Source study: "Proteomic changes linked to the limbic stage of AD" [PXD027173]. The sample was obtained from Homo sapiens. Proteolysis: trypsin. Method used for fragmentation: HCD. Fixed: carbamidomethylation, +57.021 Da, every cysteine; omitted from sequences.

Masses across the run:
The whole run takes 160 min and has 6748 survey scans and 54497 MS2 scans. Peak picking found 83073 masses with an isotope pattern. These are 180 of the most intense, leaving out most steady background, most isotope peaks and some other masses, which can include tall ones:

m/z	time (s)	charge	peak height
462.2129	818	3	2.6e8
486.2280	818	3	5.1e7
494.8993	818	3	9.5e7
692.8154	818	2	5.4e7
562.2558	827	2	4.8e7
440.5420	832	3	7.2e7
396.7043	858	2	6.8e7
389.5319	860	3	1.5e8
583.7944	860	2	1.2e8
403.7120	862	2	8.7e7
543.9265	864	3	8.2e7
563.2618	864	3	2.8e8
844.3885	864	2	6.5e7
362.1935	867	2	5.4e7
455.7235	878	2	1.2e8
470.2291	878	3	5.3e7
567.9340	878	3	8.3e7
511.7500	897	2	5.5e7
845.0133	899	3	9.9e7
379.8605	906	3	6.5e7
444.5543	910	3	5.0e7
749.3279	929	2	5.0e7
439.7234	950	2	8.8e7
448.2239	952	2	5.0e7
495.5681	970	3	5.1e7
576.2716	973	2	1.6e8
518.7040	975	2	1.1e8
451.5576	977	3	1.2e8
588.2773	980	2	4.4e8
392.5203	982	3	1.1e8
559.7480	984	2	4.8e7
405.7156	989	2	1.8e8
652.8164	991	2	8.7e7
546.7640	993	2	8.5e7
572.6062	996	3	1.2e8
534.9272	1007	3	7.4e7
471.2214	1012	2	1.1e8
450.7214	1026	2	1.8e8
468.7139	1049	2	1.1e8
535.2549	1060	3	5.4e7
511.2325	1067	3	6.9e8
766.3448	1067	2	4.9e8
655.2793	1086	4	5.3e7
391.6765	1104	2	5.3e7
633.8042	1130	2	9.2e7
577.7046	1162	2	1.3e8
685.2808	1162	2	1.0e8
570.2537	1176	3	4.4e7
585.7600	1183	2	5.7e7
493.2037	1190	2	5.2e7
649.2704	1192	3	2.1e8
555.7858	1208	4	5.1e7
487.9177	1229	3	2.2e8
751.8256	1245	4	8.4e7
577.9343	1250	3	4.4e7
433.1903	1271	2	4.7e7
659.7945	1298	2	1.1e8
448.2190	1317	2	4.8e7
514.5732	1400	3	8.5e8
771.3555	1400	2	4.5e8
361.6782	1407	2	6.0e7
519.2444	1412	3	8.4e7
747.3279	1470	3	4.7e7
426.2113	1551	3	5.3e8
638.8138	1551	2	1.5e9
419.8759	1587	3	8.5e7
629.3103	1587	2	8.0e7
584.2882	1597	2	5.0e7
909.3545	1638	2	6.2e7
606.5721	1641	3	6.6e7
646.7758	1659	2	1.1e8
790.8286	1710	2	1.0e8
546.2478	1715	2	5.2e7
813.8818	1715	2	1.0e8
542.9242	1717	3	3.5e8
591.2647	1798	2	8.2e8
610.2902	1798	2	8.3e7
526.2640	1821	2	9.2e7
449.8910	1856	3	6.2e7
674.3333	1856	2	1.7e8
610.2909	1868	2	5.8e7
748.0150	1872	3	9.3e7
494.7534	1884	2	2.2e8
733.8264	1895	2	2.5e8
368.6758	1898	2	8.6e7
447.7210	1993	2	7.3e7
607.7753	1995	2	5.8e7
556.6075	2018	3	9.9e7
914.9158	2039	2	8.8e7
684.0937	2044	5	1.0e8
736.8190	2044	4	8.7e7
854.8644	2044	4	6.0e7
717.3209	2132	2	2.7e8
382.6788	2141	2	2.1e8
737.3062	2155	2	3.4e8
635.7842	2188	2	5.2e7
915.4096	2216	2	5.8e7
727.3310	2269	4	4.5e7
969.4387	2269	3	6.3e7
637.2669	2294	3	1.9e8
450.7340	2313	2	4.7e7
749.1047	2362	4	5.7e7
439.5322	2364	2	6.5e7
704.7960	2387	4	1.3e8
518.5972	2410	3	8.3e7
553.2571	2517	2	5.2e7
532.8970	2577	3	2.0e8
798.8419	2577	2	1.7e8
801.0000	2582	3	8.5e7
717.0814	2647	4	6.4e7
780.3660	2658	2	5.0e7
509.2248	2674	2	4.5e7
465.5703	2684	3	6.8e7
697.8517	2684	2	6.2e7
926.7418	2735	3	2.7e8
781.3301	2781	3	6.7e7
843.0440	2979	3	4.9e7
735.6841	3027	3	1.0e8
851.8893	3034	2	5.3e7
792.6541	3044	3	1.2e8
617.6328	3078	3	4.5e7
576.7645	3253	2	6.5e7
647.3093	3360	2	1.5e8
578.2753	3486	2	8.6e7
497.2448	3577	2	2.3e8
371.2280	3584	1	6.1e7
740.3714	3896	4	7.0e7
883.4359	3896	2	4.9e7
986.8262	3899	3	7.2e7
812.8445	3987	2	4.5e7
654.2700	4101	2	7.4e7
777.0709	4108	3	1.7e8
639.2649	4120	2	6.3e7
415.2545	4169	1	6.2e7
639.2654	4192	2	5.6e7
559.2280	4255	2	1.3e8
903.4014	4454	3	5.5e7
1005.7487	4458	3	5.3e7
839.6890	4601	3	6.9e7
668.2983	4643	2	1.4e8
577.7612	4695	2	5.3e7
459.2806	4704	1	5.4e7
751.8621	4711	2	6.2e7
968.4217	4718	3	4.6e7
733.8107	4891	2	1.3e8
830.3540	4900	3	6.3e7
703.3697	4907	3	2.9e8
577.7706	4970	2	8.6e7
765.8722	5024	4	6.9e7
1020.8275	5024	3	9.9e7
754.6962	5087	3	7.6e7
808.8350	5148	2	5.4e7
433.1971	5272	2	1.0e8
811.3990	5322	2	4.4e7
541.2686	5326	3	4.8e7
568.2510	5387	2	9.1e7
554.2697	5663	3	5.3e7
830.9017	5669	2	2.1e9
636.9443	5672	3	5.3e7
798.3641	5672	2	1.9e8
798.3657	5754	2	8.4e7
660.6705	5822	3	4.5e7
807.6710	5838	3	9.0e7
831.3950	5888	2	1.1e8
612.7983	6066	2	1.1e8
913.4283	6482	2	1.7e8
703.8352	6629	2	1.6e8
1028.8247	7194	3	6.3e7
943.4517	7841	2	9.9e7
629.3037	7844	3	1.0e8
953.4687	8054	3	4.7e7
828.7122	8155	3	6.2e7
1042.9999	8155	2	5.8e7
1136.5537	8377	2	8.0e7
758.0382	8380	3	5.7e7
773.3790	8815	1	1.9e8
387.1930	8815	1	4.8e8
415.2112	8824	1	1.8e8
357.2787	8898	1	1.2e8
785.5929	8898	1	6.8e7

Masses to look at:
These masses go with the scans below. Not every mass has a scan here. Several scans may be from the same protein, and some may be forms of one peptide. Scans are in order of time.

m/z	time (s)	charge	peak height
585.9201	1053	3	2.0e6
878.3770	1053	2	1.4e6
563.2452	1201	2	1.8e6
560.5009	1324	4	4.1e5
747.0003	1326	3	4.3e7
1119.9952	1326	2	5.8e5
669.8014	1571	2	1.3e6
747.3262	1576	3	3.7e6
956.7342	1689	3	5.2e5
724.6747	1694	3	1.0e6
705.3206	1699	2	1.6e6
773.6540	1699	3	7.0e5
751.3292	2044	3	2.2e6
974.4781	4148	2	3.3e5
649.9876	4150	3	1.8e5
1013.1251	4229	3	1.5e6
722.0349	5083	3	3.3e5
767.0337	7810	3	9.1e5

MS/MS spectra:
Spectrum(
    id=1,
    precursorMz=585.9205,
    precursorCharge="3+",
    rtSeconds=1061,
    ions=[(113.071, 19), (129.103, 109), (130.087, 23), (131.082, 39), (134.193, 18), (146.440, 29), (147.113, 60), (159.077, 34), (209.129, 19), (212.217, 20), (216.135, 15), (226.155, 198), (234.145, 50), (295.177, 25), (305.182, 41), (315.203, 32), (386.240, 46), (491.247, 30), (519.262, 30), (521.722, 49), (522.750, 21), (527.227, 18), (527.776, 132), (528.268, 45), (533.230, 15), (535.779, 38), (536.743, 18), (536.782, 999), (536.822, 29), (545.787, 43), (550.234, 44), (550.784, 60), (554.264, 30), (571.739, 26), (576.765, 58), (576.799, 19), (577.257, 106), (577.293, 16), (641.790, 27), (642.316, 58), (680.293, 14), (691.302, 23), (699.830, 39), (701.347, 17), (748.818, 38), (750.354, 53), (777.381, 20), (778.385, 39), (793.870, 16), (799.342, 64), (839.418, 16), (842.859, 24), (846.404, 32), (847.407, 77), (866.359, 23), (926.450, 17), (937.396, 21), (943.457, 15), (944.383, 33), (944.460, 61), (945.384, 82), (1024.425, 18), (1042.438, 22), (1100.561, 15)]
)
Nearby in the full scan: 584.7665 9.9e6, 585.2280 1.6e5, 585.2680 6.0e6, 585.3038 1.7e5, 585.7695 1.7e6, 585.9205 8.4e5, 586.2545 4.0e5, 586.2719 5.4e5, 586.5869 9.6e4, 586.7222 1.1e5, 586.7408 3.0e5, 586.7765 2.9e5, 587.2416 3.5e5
Putative peptide: ASTDNS[+79.9663]PSSKAEDAPAK
Confidence: secure
Other possibilities: none found
Interpreted peaks: y1-H2O 129.103; y15++ 799.342; y11++ 550.784; y1 147.113; y13-H3PO4++ 642.316; y15-H3PO4++ 750.354; y4 386.240; y14-H3PO4++ 699.830; a2 131.082; y14++ 748.818; b2 159.077; y3 315.203; y16++ 842.859; y1-NH3 130.087; y13++ 691.302; y7 701.347; y16-H3PO4++ 793.870; y15+++ 533.230; y11 1100.561

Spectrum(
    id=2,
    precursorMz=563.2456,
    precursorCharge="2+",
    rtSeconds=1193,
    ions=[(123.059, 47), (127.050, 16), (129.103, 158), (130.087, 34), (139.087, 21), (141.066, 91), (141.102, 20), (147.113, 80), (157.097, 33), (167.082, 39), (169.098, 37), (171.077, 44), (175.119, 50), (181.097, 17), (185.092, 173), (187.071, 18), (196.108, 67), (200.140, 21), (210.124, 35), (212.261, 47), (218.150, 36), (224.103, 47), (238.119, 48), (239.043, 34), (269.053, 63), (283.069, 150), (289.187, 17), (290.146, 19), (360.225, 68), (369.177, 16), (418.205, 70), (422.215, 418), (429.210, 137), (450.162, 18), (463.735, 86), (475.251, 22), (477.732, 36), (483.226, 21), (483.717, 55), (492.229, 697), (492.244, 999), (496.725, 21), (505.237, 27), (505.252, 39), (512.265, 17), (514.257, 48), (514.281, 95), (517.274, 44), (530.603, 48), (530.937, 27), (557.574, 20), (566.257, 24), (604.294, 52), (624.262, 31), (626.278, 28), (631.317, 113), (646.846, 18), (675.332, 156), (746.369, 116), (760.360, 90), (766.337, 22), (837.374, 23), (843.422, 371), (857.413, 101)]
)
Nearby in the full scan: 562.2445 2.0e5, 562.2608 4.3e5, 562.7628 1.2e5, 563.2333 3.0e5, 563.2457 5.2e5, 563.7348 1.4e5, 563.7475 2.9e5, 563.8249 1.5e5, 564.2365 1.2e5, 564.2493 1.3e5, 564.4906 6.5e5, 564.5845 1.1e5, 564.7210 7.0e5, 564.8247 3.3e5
Putative peptide: TT[+79.9663]PAAEDAAAK
Confidence: probable
Other possibilities: none found
Interpreted peaks: y9++ 422.215; y9 843.422; b2-H3PO4 185.092; y1-H2O 129.103; y7 675.332; b2 283.069; y8 746.369; y10-H3PO4++ 463.735; y1 147.113; y4 360.225; y6 604.294; prec-H3PO4++ 514.257; y2 218.150; y1-NH3 130.087; y5 475.251; y2-H2O 200.140; y3 289.187; internal-PAAE 369.177

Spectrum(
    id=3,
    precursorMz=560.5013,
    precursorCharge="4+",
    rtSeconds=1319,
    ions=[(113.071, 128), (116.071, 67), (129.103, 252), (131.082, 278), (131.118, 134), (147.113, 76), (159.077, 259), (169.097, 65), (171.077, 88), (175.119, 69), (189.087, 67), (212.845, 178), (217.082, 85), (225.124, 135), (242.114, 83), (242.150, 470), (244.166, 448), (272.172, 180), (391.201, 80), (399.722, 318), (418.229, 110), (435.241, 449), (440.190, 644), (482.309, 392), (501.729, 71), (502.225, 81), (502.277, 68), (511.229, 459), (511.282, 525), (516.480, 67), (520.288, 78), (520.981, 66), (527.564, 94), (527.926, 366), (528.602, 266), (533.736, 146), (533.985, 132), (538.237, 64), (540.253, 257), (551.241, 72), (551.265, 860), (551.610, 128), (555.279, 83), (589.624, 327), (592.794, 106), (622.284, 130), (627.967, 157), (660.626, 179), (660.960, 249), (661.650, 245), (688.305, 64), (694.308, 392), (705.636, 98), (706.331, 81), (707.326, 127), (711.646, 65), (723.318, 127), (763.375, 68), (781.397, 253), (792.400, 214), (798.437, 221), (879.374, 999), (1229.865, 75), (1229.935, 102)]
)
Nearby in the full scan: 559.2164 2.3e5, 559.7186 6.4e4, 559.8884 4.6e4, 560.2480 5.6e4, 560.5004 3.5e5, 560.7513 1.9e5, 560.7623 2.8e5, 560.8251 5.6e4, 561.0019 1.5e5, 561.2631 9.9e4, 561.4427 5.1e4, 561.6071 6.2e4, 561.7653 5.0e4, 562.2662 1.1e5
Against scan 1, this peptide measures about 483.24 Da heavier. The peaks in common include that scan's b2 and y1. Moved by the same mass, divided by the ion's charge: scan 1's y3 to 798.437 (y7 here), y11++ to 792.400 (y15++ here), y15+++ to 694.308 (y19+++ here).
Putative peptide: ASTDNS[+79.9663]PSSKAEDAPAKEEPK
Confidence: probable
Other possibilities: AST[+79.9663]DNSPSSKAEDAPAKEEPK (outside chance)
Same sequence; the site is what is uncertain.
Interpreted peaks (best match): y8++ 435.241; y2 244.166; y19+++ 694.308; y7++ 399.722; a2 131.082; y15+++ 528.602; b2 159.077; y1-H2O 129.103; y18+++ M+1 660.960; y7 798.437; y15++ 792.400; y18+++ 660.626; y17+++ 622.284; y20+++ 723.318; y11++ 592.794; internal-PAKEE 555.279; b3-H2O 242.114; y1 147.113; y19++++ 520.981

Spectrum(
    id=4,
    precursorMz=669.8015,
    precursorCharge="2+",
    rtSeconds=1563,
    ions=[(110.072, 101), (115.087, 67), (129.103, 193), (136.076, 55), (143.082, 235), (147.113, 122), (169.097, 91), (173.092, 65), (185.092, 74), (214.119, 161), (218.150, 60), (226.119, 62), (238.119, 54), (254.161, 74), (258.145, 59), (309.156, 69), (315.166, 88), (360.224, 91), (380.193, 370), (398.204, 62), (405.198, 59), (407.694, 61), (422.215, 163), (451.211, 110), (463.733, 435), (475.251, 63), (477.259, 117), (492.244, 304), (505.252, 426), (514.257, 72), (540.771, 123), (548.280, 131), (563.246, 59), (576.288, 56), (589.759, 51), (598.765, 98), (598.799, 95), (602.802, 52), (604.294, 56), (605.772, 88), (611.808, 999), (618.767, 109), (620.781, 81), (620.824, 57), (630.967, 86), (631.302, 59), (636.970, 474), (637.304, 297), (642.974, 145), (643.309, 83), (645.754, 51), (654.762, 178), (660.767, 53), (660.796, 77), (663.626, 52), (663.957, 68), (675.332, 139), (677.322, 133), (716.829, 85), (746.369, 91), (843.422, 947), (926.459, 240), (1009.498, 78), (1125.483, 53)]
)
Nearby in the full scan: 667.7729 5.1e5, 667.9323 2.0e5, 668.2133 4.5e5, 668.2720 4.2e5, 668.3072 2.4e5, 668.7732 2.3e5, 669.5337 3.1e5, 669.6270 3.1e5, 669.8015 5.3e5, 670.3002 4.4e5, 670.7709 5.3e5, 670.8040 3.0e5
Relative to scan 2, the neutral mass is about 213.11 Da heavier. Recurring here: scan 2's y2, y4, y5, y6, y7, y8, y9 and y9++.
Putative peptide: AAATT[+79.9663]PAAEDAAAK
Confidence: secure
Other possibilities: none found
Interpreted peaks: y9 843.422; y10-H3PO4++ 463.733; y10-H3PO4 926.459; b2 143.082; y1-H2O 129.103; y9++ 422.215; b3 214.119; y7 675.332; y1 147.113; y12++ 598.765; y4 360.224; y8 746.369; b4 315.166; prec-H2O++ 660.796; y11-H3PO4++ 514.257; a2 115.087; y5 475.251; b5-H3PO4 398.204; y2 218.150; y11++ 563.246; y6 604.294; y11 1125.483; y12-H2O++ 589.759

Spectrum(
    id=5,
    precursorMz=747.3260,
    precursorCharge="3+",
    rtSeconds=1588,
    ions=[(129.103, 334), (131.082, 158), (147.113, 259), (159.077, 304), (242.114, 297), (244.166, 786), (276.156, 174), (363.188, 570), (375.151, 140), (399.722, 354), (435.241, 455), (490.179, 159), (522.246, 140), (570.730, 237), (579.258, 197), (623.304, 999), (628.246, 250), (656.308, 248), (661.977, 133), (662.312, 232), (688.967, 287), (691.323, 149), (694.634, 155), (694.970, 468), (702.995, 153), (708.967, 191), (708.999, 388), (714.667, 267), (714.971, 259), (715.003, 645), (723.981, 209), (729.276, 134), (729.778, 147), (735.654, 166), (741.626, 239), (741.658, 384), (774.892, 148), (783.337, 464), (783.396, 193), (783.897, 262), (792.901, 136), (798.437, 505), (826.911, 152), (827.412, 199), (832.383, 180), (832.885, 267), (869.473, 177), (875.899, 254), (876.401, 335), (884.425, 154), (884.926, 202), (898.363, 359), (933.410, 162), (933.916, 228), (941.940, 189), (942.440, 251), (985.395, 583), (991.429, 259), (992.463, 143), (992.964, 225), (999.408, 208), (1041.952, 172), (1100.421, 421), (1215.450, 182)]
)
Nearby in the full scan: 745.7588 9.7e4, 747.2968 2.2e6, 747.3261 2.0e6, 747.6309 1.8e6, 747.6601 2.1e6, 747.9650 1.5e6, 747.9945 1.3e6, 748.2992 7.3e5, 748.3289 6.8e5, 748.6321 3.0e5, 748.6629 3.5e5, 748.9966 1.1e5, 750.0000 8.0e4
Against scan 3, this peptide measures about 0.98 Da heavier. The peaks in common include that scan's b2, y1, y2, y7, y7++ and y8++. Shifted by that mass, divided by the ion's charge: scan 3's y19+++ to 694.634.
Putative peptide: ASTDN[+0.9840]SPSS[+79.9663]KAEDAPAKEEPK
Confidence: probable
Other possibilities: none found
Interpreted peaks: y2 244.166; prec-H3PO4+++ M+1 715.003; y7 798.437; y8++ 435.241; y7++ 399.722; y16++ M+1 876.401; y1-H2O 129.103; b2 159.077; b3-H2O 242.114; prec-H3PO4+++ 714.667; y15++ M+1 832.885; y15-H3PO4++ M+1 783.897; y1 147.113; y16++ 875.899; y18-H3PO4++ M+1 942.440; y17++ M+1 933.916; y19-H3PO4++ M+1 992.964; y17-H3PO4++ M+1 884.926; y16-H3PO4++ M+1 827.412; y15-H3PO4++ 783.396; y18-H3PO4++ 941.940; y15++ 832.383; y8 869.473; y17++ 933.410; b5 490.179; a2 131.082; y19+++ 694.634; y17-H3PO4++ 884.425; y16-H3PO4++ 826.911; y19-H3PO4++ 992.463; b4 375.151

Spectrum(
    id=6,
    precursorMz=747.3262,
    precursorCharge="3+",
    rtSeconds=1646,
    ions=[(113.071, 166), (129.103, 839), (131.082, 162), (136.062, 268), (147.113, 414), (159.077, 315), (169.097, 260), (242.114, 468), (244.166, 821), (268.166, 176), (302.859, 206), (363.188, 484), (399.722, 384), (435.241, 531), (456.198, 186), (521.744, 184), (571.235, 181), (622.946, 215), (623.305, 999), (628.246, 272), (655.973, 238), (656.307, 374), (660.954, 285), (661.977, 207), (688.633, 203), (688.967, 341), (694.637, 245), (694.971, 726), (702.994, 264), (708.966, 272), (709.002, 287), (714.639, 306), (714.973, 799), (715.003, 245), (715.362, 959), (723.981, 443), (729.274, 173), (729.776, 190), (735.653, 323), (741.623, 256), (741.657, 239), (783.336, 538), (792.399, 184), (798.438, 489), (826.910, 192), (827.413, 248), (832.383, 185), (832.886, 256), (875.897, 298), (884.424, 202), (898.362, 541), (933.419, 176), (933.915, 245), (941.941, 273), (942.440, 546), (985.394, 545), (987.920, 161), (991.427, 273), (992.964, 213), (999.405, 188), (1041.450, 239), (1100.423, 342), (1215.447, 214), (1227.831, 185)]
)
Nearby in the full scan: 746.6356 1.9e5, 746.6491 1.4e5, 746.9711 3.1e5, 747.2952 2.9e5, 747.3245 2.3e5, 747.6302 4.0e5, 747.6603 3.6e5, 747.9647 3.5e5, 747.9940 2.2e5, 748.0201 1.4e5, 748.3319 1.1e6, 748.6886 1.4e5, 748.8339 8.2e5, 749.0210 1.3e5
Same precursor as scan 5. Shared peaks include scan 5's y2, y7, y7++, y8++, y15++, y16++, y17++ and y19+++.
Putative peptide: ASTDN[+0.9840]SPSS[+79.9663]KAEDAPAKEEPK
Confidence: probable
Other possibilities: none found
Interpreted peaks: y1-H2O 129.103; y2 244.166; y18-H3PO4++ M+1 942.440; y8++ 435.241; y7 798.438; b3-H2O 242.114; y1 147.113; y7++ 399.722; b2 159.077; y16++ 875.897; y18+++ 660.954; y18-H3PO4++ 941.941; y15++ M+1 832.886; y16-H3PO4++ M+1 827.413; y17++ M+1 933.915; y19+++ 694.637; y19++ 1041.450; prec-NH3+++ 741.657; y17-H3PO4++ 884.424; y16-H3PO4++ 826.910; y15++ 832.383; y17++ 933.419; a2 131.082

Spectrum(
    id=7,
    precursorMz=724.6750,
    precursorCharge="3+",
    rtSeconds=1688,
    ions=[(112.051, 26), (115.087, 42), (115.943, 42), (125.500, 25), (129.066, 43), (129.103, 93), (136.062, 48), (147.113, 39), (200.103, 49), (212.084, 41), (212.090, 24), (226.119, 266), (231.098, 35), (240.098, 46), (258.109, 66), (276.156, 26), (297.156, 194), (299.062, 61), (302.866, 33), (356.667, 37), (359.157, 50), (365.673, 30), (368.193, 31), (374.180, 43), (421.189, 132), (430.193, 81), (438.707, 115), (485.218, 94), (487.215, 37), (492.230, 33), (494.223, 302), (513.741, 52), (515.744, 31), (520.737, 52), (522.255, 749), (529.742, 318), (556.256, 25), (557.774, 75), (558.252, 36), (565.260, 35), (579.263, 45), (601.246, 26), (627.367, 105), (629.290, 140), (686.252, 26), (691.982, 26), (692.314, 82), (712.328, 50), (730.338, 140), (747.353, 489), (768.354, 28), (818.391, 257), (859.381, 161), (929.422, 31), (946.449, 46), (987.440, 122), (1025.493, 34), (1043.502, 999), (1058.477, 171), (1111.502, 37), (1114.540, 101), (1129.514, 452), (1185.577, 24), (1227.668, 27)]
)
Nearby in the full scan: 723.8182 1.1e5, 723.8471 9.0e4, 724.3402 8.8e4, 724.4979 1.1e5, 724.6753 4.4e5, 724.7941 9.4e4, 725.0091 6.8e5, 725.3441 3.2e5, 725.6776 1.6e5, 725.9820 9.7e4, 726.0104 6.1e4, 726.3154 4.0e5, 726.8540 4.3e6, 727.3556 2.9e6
Putative peptide: KGEGDAATEQAAPQAPASSEEK
Confidence: secure
Other possibilities: none found
Interpreted peaks: y10 1043.502; y10++ 522.255; y7 747.353; b12 1129.514; b11++ 529.742; b10++ 494.223; internal-PQ 226.119; y8 818.391; b3-H2O 297.156; b11 1058.477; b9 859.381; b7 629.290; b8 730.338; b9-H2O++ 421.189; b10 987.440; y11 1114.540; b10-H2O++ 485.218; y1-H2O 129.103; b9++ 430.193; y11++ 557.774; internal-EQ 258.109; y10-NH3++ 513.741; b11-H2O++ 520.737; internal-TEQ 359.157; b8-H2O 712.328; internal-QA 200.103; y9 946.449; internal-EQ-H2O 240.098; y5 579.263; y7++ 374.180; y1 147.113; b8-H2O++ 356.667; b12-H2O 1111.502; b5 487.215; b6 558.252; internal-TE 231.098; b12++ 565.260; y10-H2O 1025.493; y4 492.230; internal-QAAP 368.193; y19++ 929.422; b8++ 365.673; internal-PASSEE 601.246; y2 276.156; b12-H2O++ 556.256; y12 1185.577

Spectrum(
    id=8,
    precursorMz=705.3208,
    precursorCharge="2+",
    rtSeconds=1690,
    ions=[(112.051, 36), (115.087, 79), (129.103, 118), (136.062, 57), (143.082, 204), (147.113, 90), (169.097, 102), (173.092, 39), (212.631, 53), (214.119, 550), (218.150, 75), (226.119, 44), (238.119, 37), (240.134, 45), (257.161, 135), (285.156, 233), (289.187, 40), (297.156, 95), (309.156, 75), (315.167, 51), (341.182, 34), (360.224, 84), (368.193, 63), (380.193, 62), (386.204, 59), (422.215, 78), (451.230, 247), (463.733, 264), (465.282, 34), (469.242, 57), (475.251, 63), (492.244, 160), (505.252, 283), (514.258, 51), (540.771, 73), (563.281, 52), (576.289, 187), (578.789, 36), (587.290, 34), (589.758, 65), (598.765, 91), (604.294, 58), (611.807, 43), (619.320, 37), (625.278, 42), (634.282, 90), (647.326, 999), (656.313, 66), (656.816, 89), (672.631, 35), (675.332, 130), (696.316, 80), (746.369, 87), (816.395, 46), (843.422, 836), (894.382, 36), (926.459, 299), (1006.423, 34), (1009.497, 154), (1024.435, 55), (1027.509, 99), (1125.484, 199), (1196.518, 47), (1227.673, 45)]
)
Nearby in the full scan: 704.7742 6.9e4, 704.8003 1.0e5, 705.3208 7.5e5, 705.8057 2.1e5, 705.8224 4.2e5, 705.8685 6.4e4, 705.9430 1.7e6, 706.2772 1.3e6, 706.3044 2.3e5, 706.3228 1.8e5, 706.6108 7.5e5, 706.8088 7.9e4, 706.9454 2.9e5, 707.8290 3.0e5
Against scan 4, this peptide measures about 71.04 Da heavier. The peaks in common include scan 4's y5, y6, y7, y8, y9, y9++, y11 and y12++. Moved by the same mass: scan 4's b4 to 386.204 (b5 here).
Putative peptide: AAAATT[+79.9663]PAAEDAAAK
Confidence: secure
Other possibilities: none found
Interpreted peaks: y9 843.422; b3 214.119; y10-H3PO4 926.459; y10-H3PO4++ 463.733; b4 285.156; b2 143.082; y11 1125.484; a4 257.161; y7 675.332; y1-H2O 129.103; internal-PA 169.097; y11-H3PO4 1027.509; y12++ 598.765; y1 147.113; y13++ 634.282; y8 746.369; y4 360.224; prec-H2O++ 696.316; a2 115.087; y9++ 422.215; y2 218.150; y12-H2O++ 589.758; y5 475.251; b5-H2O 368.193; b5 386.204; y6 604.294; b6-H3PO4 469.242; y10 1024.435; internal-AAAT 315.167; y11-H3PO4++ 514.258; y12 1196.518; internal-PAA 240.134; y13-H2O++ 625.278; y3 289.187; internal-AT 173.092; y10-H2O 1006.423

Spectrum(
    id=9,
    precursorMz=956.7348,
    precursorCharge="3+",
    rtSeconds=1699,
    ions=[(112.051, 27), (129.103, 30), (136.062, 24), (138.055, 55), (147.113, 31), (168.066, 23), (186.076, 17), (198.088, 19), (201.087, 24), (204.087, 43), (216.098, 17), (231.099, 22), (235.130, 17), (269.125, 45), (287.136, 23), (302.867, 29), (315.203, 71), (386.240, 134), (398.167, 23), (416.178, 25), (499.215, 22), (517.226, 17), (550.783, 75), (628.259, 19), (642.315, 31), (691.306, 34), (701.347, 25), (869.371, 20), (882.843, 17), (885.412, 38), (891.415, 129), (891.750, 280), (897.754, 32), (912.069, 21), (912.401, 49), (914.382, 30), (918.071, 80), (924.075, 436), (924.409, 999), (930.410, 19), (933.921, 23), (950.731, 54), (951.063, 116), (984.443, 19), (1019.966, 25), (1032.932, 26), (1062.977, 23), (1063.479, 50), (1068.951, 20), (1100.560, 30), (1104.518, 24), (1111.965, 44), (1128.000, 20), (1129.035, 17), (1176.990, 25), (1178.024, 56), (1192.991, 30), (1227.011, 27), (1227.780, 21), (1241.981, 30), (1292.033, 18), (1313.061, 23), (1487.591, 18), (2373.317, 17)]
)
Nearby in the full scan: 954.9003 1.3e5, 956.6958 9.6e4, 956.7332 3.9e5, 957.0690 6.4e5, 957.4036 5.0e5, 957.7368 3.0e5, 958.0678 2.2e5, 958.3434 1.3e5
Against scan 1, this peptide measures about 1112.44 Da heavier. The peaks in common include that scan's y1, y3, y4, y7, y11, y11++ and y13++.
Putative peptide: AGSAETESATKAS[+79.9663]TDNS[+79.9663]PSSKAEDAPAK
Confidence: favoured
Other possibilities: AGSAETESATKAST[+79.9663]DNS[+79.9663]PSSKAEDAPAK (outside chance)
Same sequence; the site is what is uncertain.
Interpreted peaks (best match): prec-H3PO4+++ M+1 924.409; prec-H3PO4+++ 924.075; y4 386.240; prec-NH3+++ 951.063; y11++ 550.783; y3 315.203; y23-H3PO4++ 1178.024; prec-H2O+++ 950.731; y21-H3PO4++ M+1 1063.479; b4-H2O 269.125; y21++ 1111.965; y13++ 691.306; y13-H3PO4++ 642.315; y1 147.113; b24++ 1241.981; b24-H3PO4++ 1192.991; y1-H2O 129.103; y11 1100.560; y23++ 1227.011; y19++ 1032.932; y7 701.347; b5 416.178; b12 1104.518; internal-AE 201.087; y21-H3PO4++ 1062.977; b4 287.136; b5-H2O 398.167; internal-ET 231.099; b6-H2O 499.215; y17-H3PO4++ 869.371; b7-H2O 628.259; b3-H2O 198.088; b15 1487.591; y16++ 882.843; b3 216.098; b6 517.226

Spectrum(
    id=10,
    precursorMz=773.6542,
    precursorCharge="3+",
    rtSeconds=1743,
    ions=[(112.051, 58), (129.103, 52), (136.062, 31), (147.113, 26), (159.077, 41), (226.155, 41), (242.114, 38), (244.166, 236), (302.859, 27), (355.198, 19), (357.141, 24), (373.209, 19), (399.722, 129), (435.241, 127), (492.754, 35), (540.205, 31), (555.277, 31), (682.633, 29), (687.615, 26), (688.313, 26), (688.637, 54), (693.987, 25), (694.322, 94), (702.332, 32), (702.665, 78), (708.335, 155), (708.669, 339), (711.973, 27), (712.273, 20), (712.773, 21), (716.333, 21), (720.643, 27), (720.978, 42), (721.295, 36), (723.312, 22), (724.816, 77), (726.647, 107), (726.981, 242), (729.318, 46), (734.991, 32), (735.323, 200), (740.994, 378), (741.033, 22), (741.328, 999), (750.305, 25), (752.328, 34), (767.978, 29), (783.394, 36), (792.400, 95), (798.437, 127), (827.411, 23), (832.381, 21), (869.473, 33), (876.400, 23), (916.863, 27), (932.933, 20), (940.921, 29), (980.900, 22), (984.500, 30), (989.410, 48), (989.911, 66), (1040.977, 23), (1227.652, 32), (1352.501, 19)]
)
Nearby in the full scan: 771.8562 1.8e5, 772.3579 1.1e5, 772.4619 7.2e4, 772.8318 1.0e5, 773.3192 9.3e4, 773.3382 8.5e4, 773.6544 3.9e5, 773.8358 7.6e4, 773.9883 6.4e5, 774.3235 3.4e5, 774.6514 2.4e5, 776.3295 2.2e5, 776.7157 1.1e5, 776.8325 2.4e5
Putative peptide: ASTDNS[+79.9663]PSS[+79.9663]KAEDAPAKEEPK
Confidence: outside chance
Other possibilities: ASTDNS[+79.9663]PS[+79.9663]SKAEDAPAKEEPK (outside chance); AST[+79.9663]DNSPSS[+79.9663]KAEDAPAKEEPK (outside chance); AST[+79.9663]DNS[+79.9663]PSSKAEDAPAKEEPK (outside chance)
Same sequence; the site is what is uncertain.
Interpreted peaks (best match): prec-H3PO4+++ 740.994; y2 244.166; y7++ 399.722; y7 798.437; y8++ 435.241; b19-H3PO4++ M+1 989.911; y1-H2O 129.103; b19-H3PO4++ 989.410; y2-H2O 226.155; b2 159.077; b3-H2O 242.114; y15-H3PO4++ 783.394; y9++ 492.754; y8 869.473; internal-PAKEE 555.277; y9 984.500; prec-NH3+++ 767.978; y1 147.113; b4-H2O 357.141; y15++ 832.381; b14-H3PO4++ M+1 712.773; b14-H3PO4++ 712.273; b13-H3PO4 1352.501; y3 373.209; y3-H2O 355.198

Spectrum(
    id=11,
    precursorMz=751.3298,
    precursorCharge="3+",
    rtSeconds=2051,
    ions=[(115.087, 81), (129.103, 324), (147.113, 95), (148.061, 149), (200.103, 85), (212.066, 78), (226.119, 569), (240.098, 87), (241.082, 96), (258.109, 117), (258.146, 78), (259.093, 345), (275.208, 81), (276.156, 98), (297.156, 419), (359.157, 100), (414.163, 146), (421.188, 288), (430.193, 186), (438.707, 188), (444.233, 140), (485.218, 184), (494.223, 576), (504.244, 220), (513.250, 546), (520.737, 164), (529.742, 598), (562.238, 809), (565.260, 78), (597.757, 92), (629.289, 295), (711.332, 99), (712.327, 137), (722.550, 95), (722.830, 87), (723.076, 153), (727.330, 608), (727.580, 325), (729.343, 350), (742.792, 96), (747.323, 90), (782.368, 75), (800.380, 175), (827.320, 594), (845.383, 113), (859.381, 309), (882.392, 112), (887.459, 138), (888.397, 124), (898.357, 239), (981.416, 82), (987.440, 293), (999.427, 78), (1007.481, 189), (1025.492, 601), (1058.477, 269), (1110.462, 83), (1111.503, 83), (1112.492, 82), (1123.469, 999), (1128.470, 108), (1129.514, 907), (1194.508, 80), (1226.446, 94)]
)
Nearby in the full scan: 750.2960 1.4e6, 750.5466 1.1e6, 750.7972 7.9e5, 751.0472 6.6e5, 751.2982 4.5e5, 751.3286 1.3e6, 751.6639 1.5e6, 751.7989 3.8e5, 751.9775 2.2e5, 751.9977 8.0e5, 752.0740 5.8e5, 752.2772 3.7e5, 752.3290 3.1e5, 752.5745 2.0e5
Against scan 7, this peptide measures about 79.96 Da heavier. The peaks in common include that scan's b10, b10++, b11, b11++, b12, b12++, y1 and y2. Moved by the same mass, divided by the ion's charge: scan 7's y7 to 827.320, y7++ to 414.163, y8 to 898.357, y10 to 1123.469, y10++ to 562.238.
Putative peptide: KGEGDAATEQAAPQAPAS[+79.9663]SEEK
Confidence: uncertain
Other possibilities: KGEGDAATEQAAPQAPASS[+79.9663]EEK (outside chance)
Same sequence; the site is what is uncertain.
Interpreted peaks (best match): y10 1123.469; b12 1129.514; y10++ 562.238; y10-H3PO4 1025.492; b11++ 529.742; y7 827.320; b10++ 494.223; internal-PQ 226.119; y10-H3PO4++ 513.250; b3-H2O 297.156; y7-H3PO4 729.343; internal-EE 259.093; y1-H2O 129.103; b9 859.381; b7 629.289; b10 987.440; b9-H2O++ 421.188; b11 1058.477; y8 898.357; b9++ 430.193; b10-H2O++ 485.218; y8-H3PO4 800.380; b11-H2O++ 520.737; y7++ 414.163; b8-H2O 712.327; internal-EQ 258.109; internal-TEQ 359.157; y2 276.156; internal-EE-H2O 241.082; y1 147.113; y11++ 597.757; internal-EQ-H2O 240.098; internal-QA 200.103; b12-H2O 1111.503; b12-NH3 1112.492; y11 1194.508; y2-H2O 258.146; b12++ 565.260

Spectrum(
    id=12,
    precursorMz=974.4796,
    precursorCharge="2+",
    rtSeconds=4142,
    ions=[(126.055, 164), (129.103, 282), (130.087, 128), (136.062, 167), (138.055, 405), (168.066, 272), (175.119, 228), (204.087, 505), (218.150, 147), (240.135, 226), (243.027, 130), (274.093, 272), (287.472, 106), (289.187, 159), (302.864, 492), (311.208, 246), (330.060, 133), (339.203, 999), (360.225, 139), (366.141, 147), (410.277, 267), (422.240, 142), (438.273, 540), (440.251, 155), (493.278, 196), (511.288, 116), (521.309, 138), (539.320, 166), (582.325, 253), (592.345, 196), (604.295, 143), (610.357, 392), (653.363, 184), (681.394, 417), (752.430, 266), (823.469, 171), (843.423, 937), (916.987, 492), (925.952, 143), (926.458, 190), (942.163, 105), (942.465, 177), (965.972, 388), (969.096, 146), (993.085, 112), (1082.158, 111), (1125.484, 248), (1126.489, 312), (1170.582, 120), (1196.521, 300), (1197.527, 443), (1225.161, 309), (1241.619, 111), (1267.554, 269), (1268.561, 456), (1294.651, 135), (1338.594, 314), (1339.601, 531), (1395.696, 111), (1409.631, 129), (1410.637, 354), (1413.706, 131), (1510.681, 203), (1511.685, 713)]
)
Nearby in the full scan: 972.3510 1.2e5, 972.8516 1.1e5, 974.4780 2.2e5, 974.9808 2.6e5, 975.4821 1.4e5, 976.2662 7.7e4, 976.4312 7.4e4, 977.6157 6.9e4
Compared with scan 8, this peptide measures about 538.32 Da heavier. Shared peaks include scan 8's y2, y3, y4, y6, y9, y11 and y12. Moved by the same mass: scan 8's b2 to 681.394 (b8 here), b3 to 752.430 (b9 here), b4 to 823.469 (b10 here).
Putative peptide: VPAAVTAAAATT[+79.9663]PAAEDAAAK
Confidence: probable
Other possibilities: none found
Interpreted peaks: b4 339.203; y9 843.423; b5 438.273; y12 M+1 1197.527; b8 681.394; b7 610.357; prec-NH3++ 965.972; y14 1338.594; y11 M+1 1126.489; y12 1196.521; y1-H2O 129.103; y13 1267.554; a5 410.277; b9 752.430; y11 1125.484; a4 311.208; internal-PAA 240.135; y16 1510.681; b7-H2O 592.345; y10-H3PO4 926.458; b10 823.469; b6 539.320; y3 289.187; internal-PAAVT 440.251; y2 218.150; y6 604.295; y4 360.225; b6-H2O 521.309; y15 1409.631; y1-NH3 130.087; internal-PAAVTA 511.288

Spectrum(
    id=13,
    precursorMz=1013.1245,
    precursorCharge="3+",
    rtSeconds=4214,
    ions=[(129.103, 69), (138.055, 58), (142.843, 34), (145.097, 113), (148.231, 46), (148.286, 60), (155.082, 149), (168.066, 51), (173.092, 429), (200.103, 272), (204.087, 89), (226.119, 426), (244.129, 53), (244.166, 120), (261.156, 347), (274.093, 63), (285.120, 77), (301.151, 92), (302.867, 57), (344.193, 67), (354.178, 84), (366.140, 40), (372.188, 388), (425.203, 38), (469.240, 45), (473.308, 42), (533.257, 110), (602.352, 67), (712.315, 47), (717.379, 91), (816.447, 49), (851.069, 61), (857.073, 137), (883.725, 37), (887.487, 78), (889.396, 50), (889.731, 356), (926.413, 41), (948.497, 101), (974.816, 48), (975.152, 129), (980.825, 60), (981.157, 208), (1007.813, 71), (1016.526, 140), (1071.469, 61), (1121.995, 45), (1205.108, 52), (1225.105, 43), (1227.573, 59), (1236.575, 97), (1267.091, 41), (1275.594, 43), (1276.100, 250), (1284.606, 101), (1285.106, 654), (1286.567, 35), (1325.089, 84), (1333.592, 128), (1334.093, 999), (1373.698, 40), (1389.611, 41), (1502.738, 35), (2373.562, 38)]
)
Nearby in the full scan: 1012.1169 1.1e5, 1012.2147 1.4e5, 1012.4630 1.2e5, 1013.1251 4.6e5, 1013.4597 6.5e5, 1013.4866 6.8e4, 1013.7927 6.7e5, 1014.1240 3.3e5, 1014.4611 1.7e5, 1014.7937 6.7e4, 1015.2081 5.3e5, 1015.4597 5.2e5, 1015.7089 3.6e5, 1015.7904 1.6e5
Putative peptide: ATAQPPTETGESS[+79.9663]QAEENIEAVDETKPK
Confidence: outside chance
Other possibilities: ATAQPPTETGES[+79.9663]SQAEENIEAVDETKPK (outside chance); ATAQPPT[+79.9663]ETGESSQAEENIEAVDETKPK (outside chance); ATAQPPTET[+79.9663]GESSQAEENIEAVDETKPK (outside chance)
Same sequence; the site is what is uncertain.
Interpreted peaks (best match): b2 173.092; b3-H2O 226.119; b4 372.188; b2-H2O 155.082; y9 1016.526; y24++ 1333.592; y2 244.166; a2 145.097; y24-H3PO4++ 1284.606; internal-TAQ 301.151; y6 717.379; b4-H2O 354.178; y24-NH3++ 1325.089; y8 887.487; y1-H2O 129.103; y5 602.352; a4 344.193; b3 244.129; y7 816.447; b5 469.240; y4 473.308; internal-PPTE 425.203

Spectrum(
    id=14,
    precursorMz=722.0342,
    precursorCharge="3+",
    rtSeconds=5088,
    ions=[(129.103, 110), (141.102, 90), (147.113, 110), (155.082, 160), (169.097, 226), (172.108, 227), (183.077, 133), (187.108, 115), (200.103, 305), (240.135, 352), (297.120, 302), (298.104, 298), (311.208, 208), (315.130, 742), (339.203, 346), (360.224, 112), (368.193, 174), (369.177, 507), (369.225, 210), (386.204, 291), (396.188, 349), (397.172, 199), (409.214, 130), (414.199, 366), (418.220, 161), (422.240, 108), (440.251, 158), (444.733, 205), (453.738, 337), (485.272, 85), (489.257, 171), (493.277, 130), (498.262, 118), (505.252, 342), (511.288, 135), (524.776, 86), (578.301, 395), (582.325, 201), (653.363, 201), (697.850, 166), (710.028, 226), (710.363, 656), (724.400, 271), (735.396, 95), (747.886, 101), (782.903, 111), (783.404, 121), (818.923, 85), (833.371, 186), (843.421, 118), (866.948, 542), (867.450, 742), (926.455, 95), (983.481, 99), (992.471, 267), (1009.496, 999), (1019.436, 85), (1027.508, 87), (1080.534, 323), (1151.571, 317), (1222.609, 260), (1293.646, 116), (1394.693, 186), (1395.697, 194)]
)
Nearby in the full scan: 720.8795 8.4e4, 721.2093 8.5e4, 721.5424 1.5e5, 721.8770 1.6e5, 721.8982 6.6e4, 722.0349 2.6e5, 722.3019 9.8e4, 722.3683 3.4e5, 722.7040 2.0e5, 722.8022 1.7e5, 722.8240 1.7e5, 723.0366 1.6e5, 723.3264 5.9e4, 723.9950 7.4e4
Putative peptide: QADVPAAVTAAAATT[-18.0106]PAAEDAAAK
Confidence: outside chance
Other possibilities: QADVPAAVT[-18.0106]AAAATTPAAEDAAAK (outside chance); QADVPAAVTAAAAT[-18.0106]TPAAEDAAAK (outside chance)
Same sequence; the site is what is uncertain.
Interpreted peaks (best match): y11-H2O 1009.496; y20-H2O++ M+1 867.450; b3 315.130; y20-H2O++ 866.948; internal-PAAE 369.177; b4 414.199; internal-PAA 240.135; b4-H2O 396.188; internal-VPAA 339.203; y11-H2O++ 505.252; y12-H2O 1080.534; y13-H2O 1151.571; b2 200.103; b3-H2O 297.120; b3-NH3 298.104; a4 386.204; y14-H2O 1222.609; a2 172.108; internal-PA 169.097; b4-NH3 397.172; y16-H2O M+1 1395.697; y16-H2O 1394.693; y16-H2O++ 697.850; internal-PAAVT 440.251; internal-PAAVTA 511.288; b2-NH3 183.077; y18-H2O++ M+1 783.404; y9 843.421; y15-H2O 1293.646; y4 360.224; y18-H2O++ 782.903; y1 147.113; y1-H2O 129.103; y10 926.455; internal-PA-CO 141.102; y11 1027.508

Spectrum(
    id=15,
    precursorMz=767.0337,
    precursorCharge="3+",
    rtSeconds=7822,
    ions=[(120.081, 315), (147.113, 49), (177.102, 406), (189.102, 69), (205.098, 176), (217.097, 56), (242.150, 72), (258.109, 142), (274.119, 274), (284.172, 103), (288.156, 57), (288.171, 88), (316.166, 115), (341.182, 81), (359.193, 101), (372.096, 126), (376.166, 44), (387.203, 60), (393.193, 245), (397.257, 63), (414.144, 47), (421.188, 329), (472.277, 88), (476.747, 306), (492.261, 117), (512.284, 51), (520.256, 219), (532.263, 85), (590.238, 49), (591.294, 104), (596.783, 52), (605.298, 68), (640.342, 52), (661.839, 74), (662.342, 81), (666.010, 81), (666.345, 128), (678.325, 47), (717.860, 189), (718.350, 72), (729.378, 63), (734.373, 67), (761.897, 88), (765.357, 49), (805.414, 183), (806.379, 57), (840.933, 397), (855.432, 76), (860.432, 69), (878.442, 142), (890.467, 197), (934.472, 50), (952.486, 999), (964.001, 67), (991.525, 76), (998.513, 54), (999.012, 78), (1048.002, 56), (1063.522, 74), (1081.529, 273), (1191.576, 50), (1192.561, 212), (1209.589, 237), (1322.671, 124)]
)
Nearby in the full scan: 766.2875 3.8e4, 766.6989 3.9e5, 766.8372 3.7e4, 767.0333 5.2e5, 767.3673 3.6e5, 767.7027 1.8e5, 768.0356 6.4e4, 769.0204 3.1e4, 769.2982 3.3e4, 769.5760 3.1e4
Putative peptide: GFS[+79.9663]FVASSLIQEPSQQDLHK via the M+1 peak
Confidence: probable
Other possibilities: none found
Interpreted peaks: y8 952.486; a2 177.102; y15++ 840.933; b4-H3PO4 421.188; immonium F 120.081; y8++ 476.747; b3-H3PO4 274.119; y9 1081.529; y10 1209.589; b5-H3PO4 520.256; y10-NH3 1192.561; y16++ 890.467; y14++ 805.414; b2 205.098; internal-QE 258.109; b9-H3PO4 878.442; b3 372.096; y11 1322.671; b6-H3PO4 591.294; y2 284.172; internal-ASSL 359.193; y13++ 761.897; y9-H2O++ 532.263; y11++ M+1 662.342; y18-H3PO4++ M+1 999.012; y7 855.432; b10-H3PO4 991.525; y11++ 661.839; y9-H2O 1063.522; internal-IQ 242.150; y10++ 605.298; y17++ 964.001; y3 397.257; internal-SSL 288.156; y18-H3PO4++ 998.513; y5 640.342; y10-NH3++ 596.783; y4 512.284; y8-H2O 934.472; y10-H2O 1191.576; b8-H3PO4 765.357; y1 147.113; b7-H3PO4 678.325; internal-S[+79.9663]FV 414.144

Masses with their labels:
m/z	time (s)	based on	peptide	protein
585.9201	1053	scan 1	ASTDNS[+79.9663]PSSKAEDAPAK	GAP43
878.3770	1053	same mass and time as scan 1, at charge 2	ASTDNS[+79.9663]PSSKAEDAPAK	GAP43
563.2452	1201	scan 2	TT[+79.9663]PAAEDAAAK	GAP43
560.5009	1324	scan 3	ASTDNS[+79.9663]PSSKAEDAPAKEEPK (site uncertain)	GAP43
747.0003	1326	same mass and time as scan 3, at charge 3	ASTDNS[+79.9663]PSSKAEDAPAKEEPK (site uncertain)	GAP43
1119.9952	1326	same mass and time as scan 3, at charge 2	ASTDNS[+79.9663]PSSKAEDAPAKEEPK (site uncertain)	GAP43
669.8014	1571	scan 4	AAATT[+79.9663]PAAEDAAAK	GAP43
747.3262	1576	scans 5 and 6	ASTDN[+0.9840]SPSS[+79.9663]KAEDAPAKEEPK	GAP43
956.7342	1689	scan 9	AGSAETESATKAS[+79.9663]TDNS[+79.9663]PSSKAEDAPAK (site uncertain)	GAP43
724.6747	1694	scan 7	KGEGDAATEQAAPQAPASSEEK	GAP43
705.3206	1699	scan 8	AAAATT[+79.9663]PAAEDAAAK	GAP43
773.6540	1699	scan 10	ASTDNS[+79.9663]PSS[+79.9663]KAEDAPAKEEPK (only a guess)	GAP43, if the peptide is right
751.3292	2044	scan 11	KGEGDAATEQAAPQAPAS[+79.9663]SEEK (site uncertain)	GAP43
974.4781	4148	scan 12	VPAAVTAAAATT[+79.9663]PAAEDAAAK	GAP43
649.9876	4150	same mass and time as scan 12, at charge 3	VPAAVTAAAATT[+79.9663]PAAEDAAAK	GAP43
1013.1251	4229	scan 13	ATAQPPTETGESS[+79.9663]QAEENIEAVDETKPK (site uncertain)	GAP43
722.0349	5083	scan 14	QADVPAAVTAAAATT[-18.0106]PAAEDAAAK (only a guess)	GAP43, if the peptide is right
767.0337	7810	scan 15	GFS[+79.9663]FVASSLIQEPSQQDLHK via the M+1 peak	RPS6KA2

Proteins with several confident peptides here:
- Scans 1, 2, 3, 4, 5, 6, 7, 8, 9, 11, 12 and 13: 9 peptides of Neuromodulin (GAP43, P17677). These scans cover residues 113-166 and 170-218 of its 238 residues. Scans 10 and 14 may belong here too.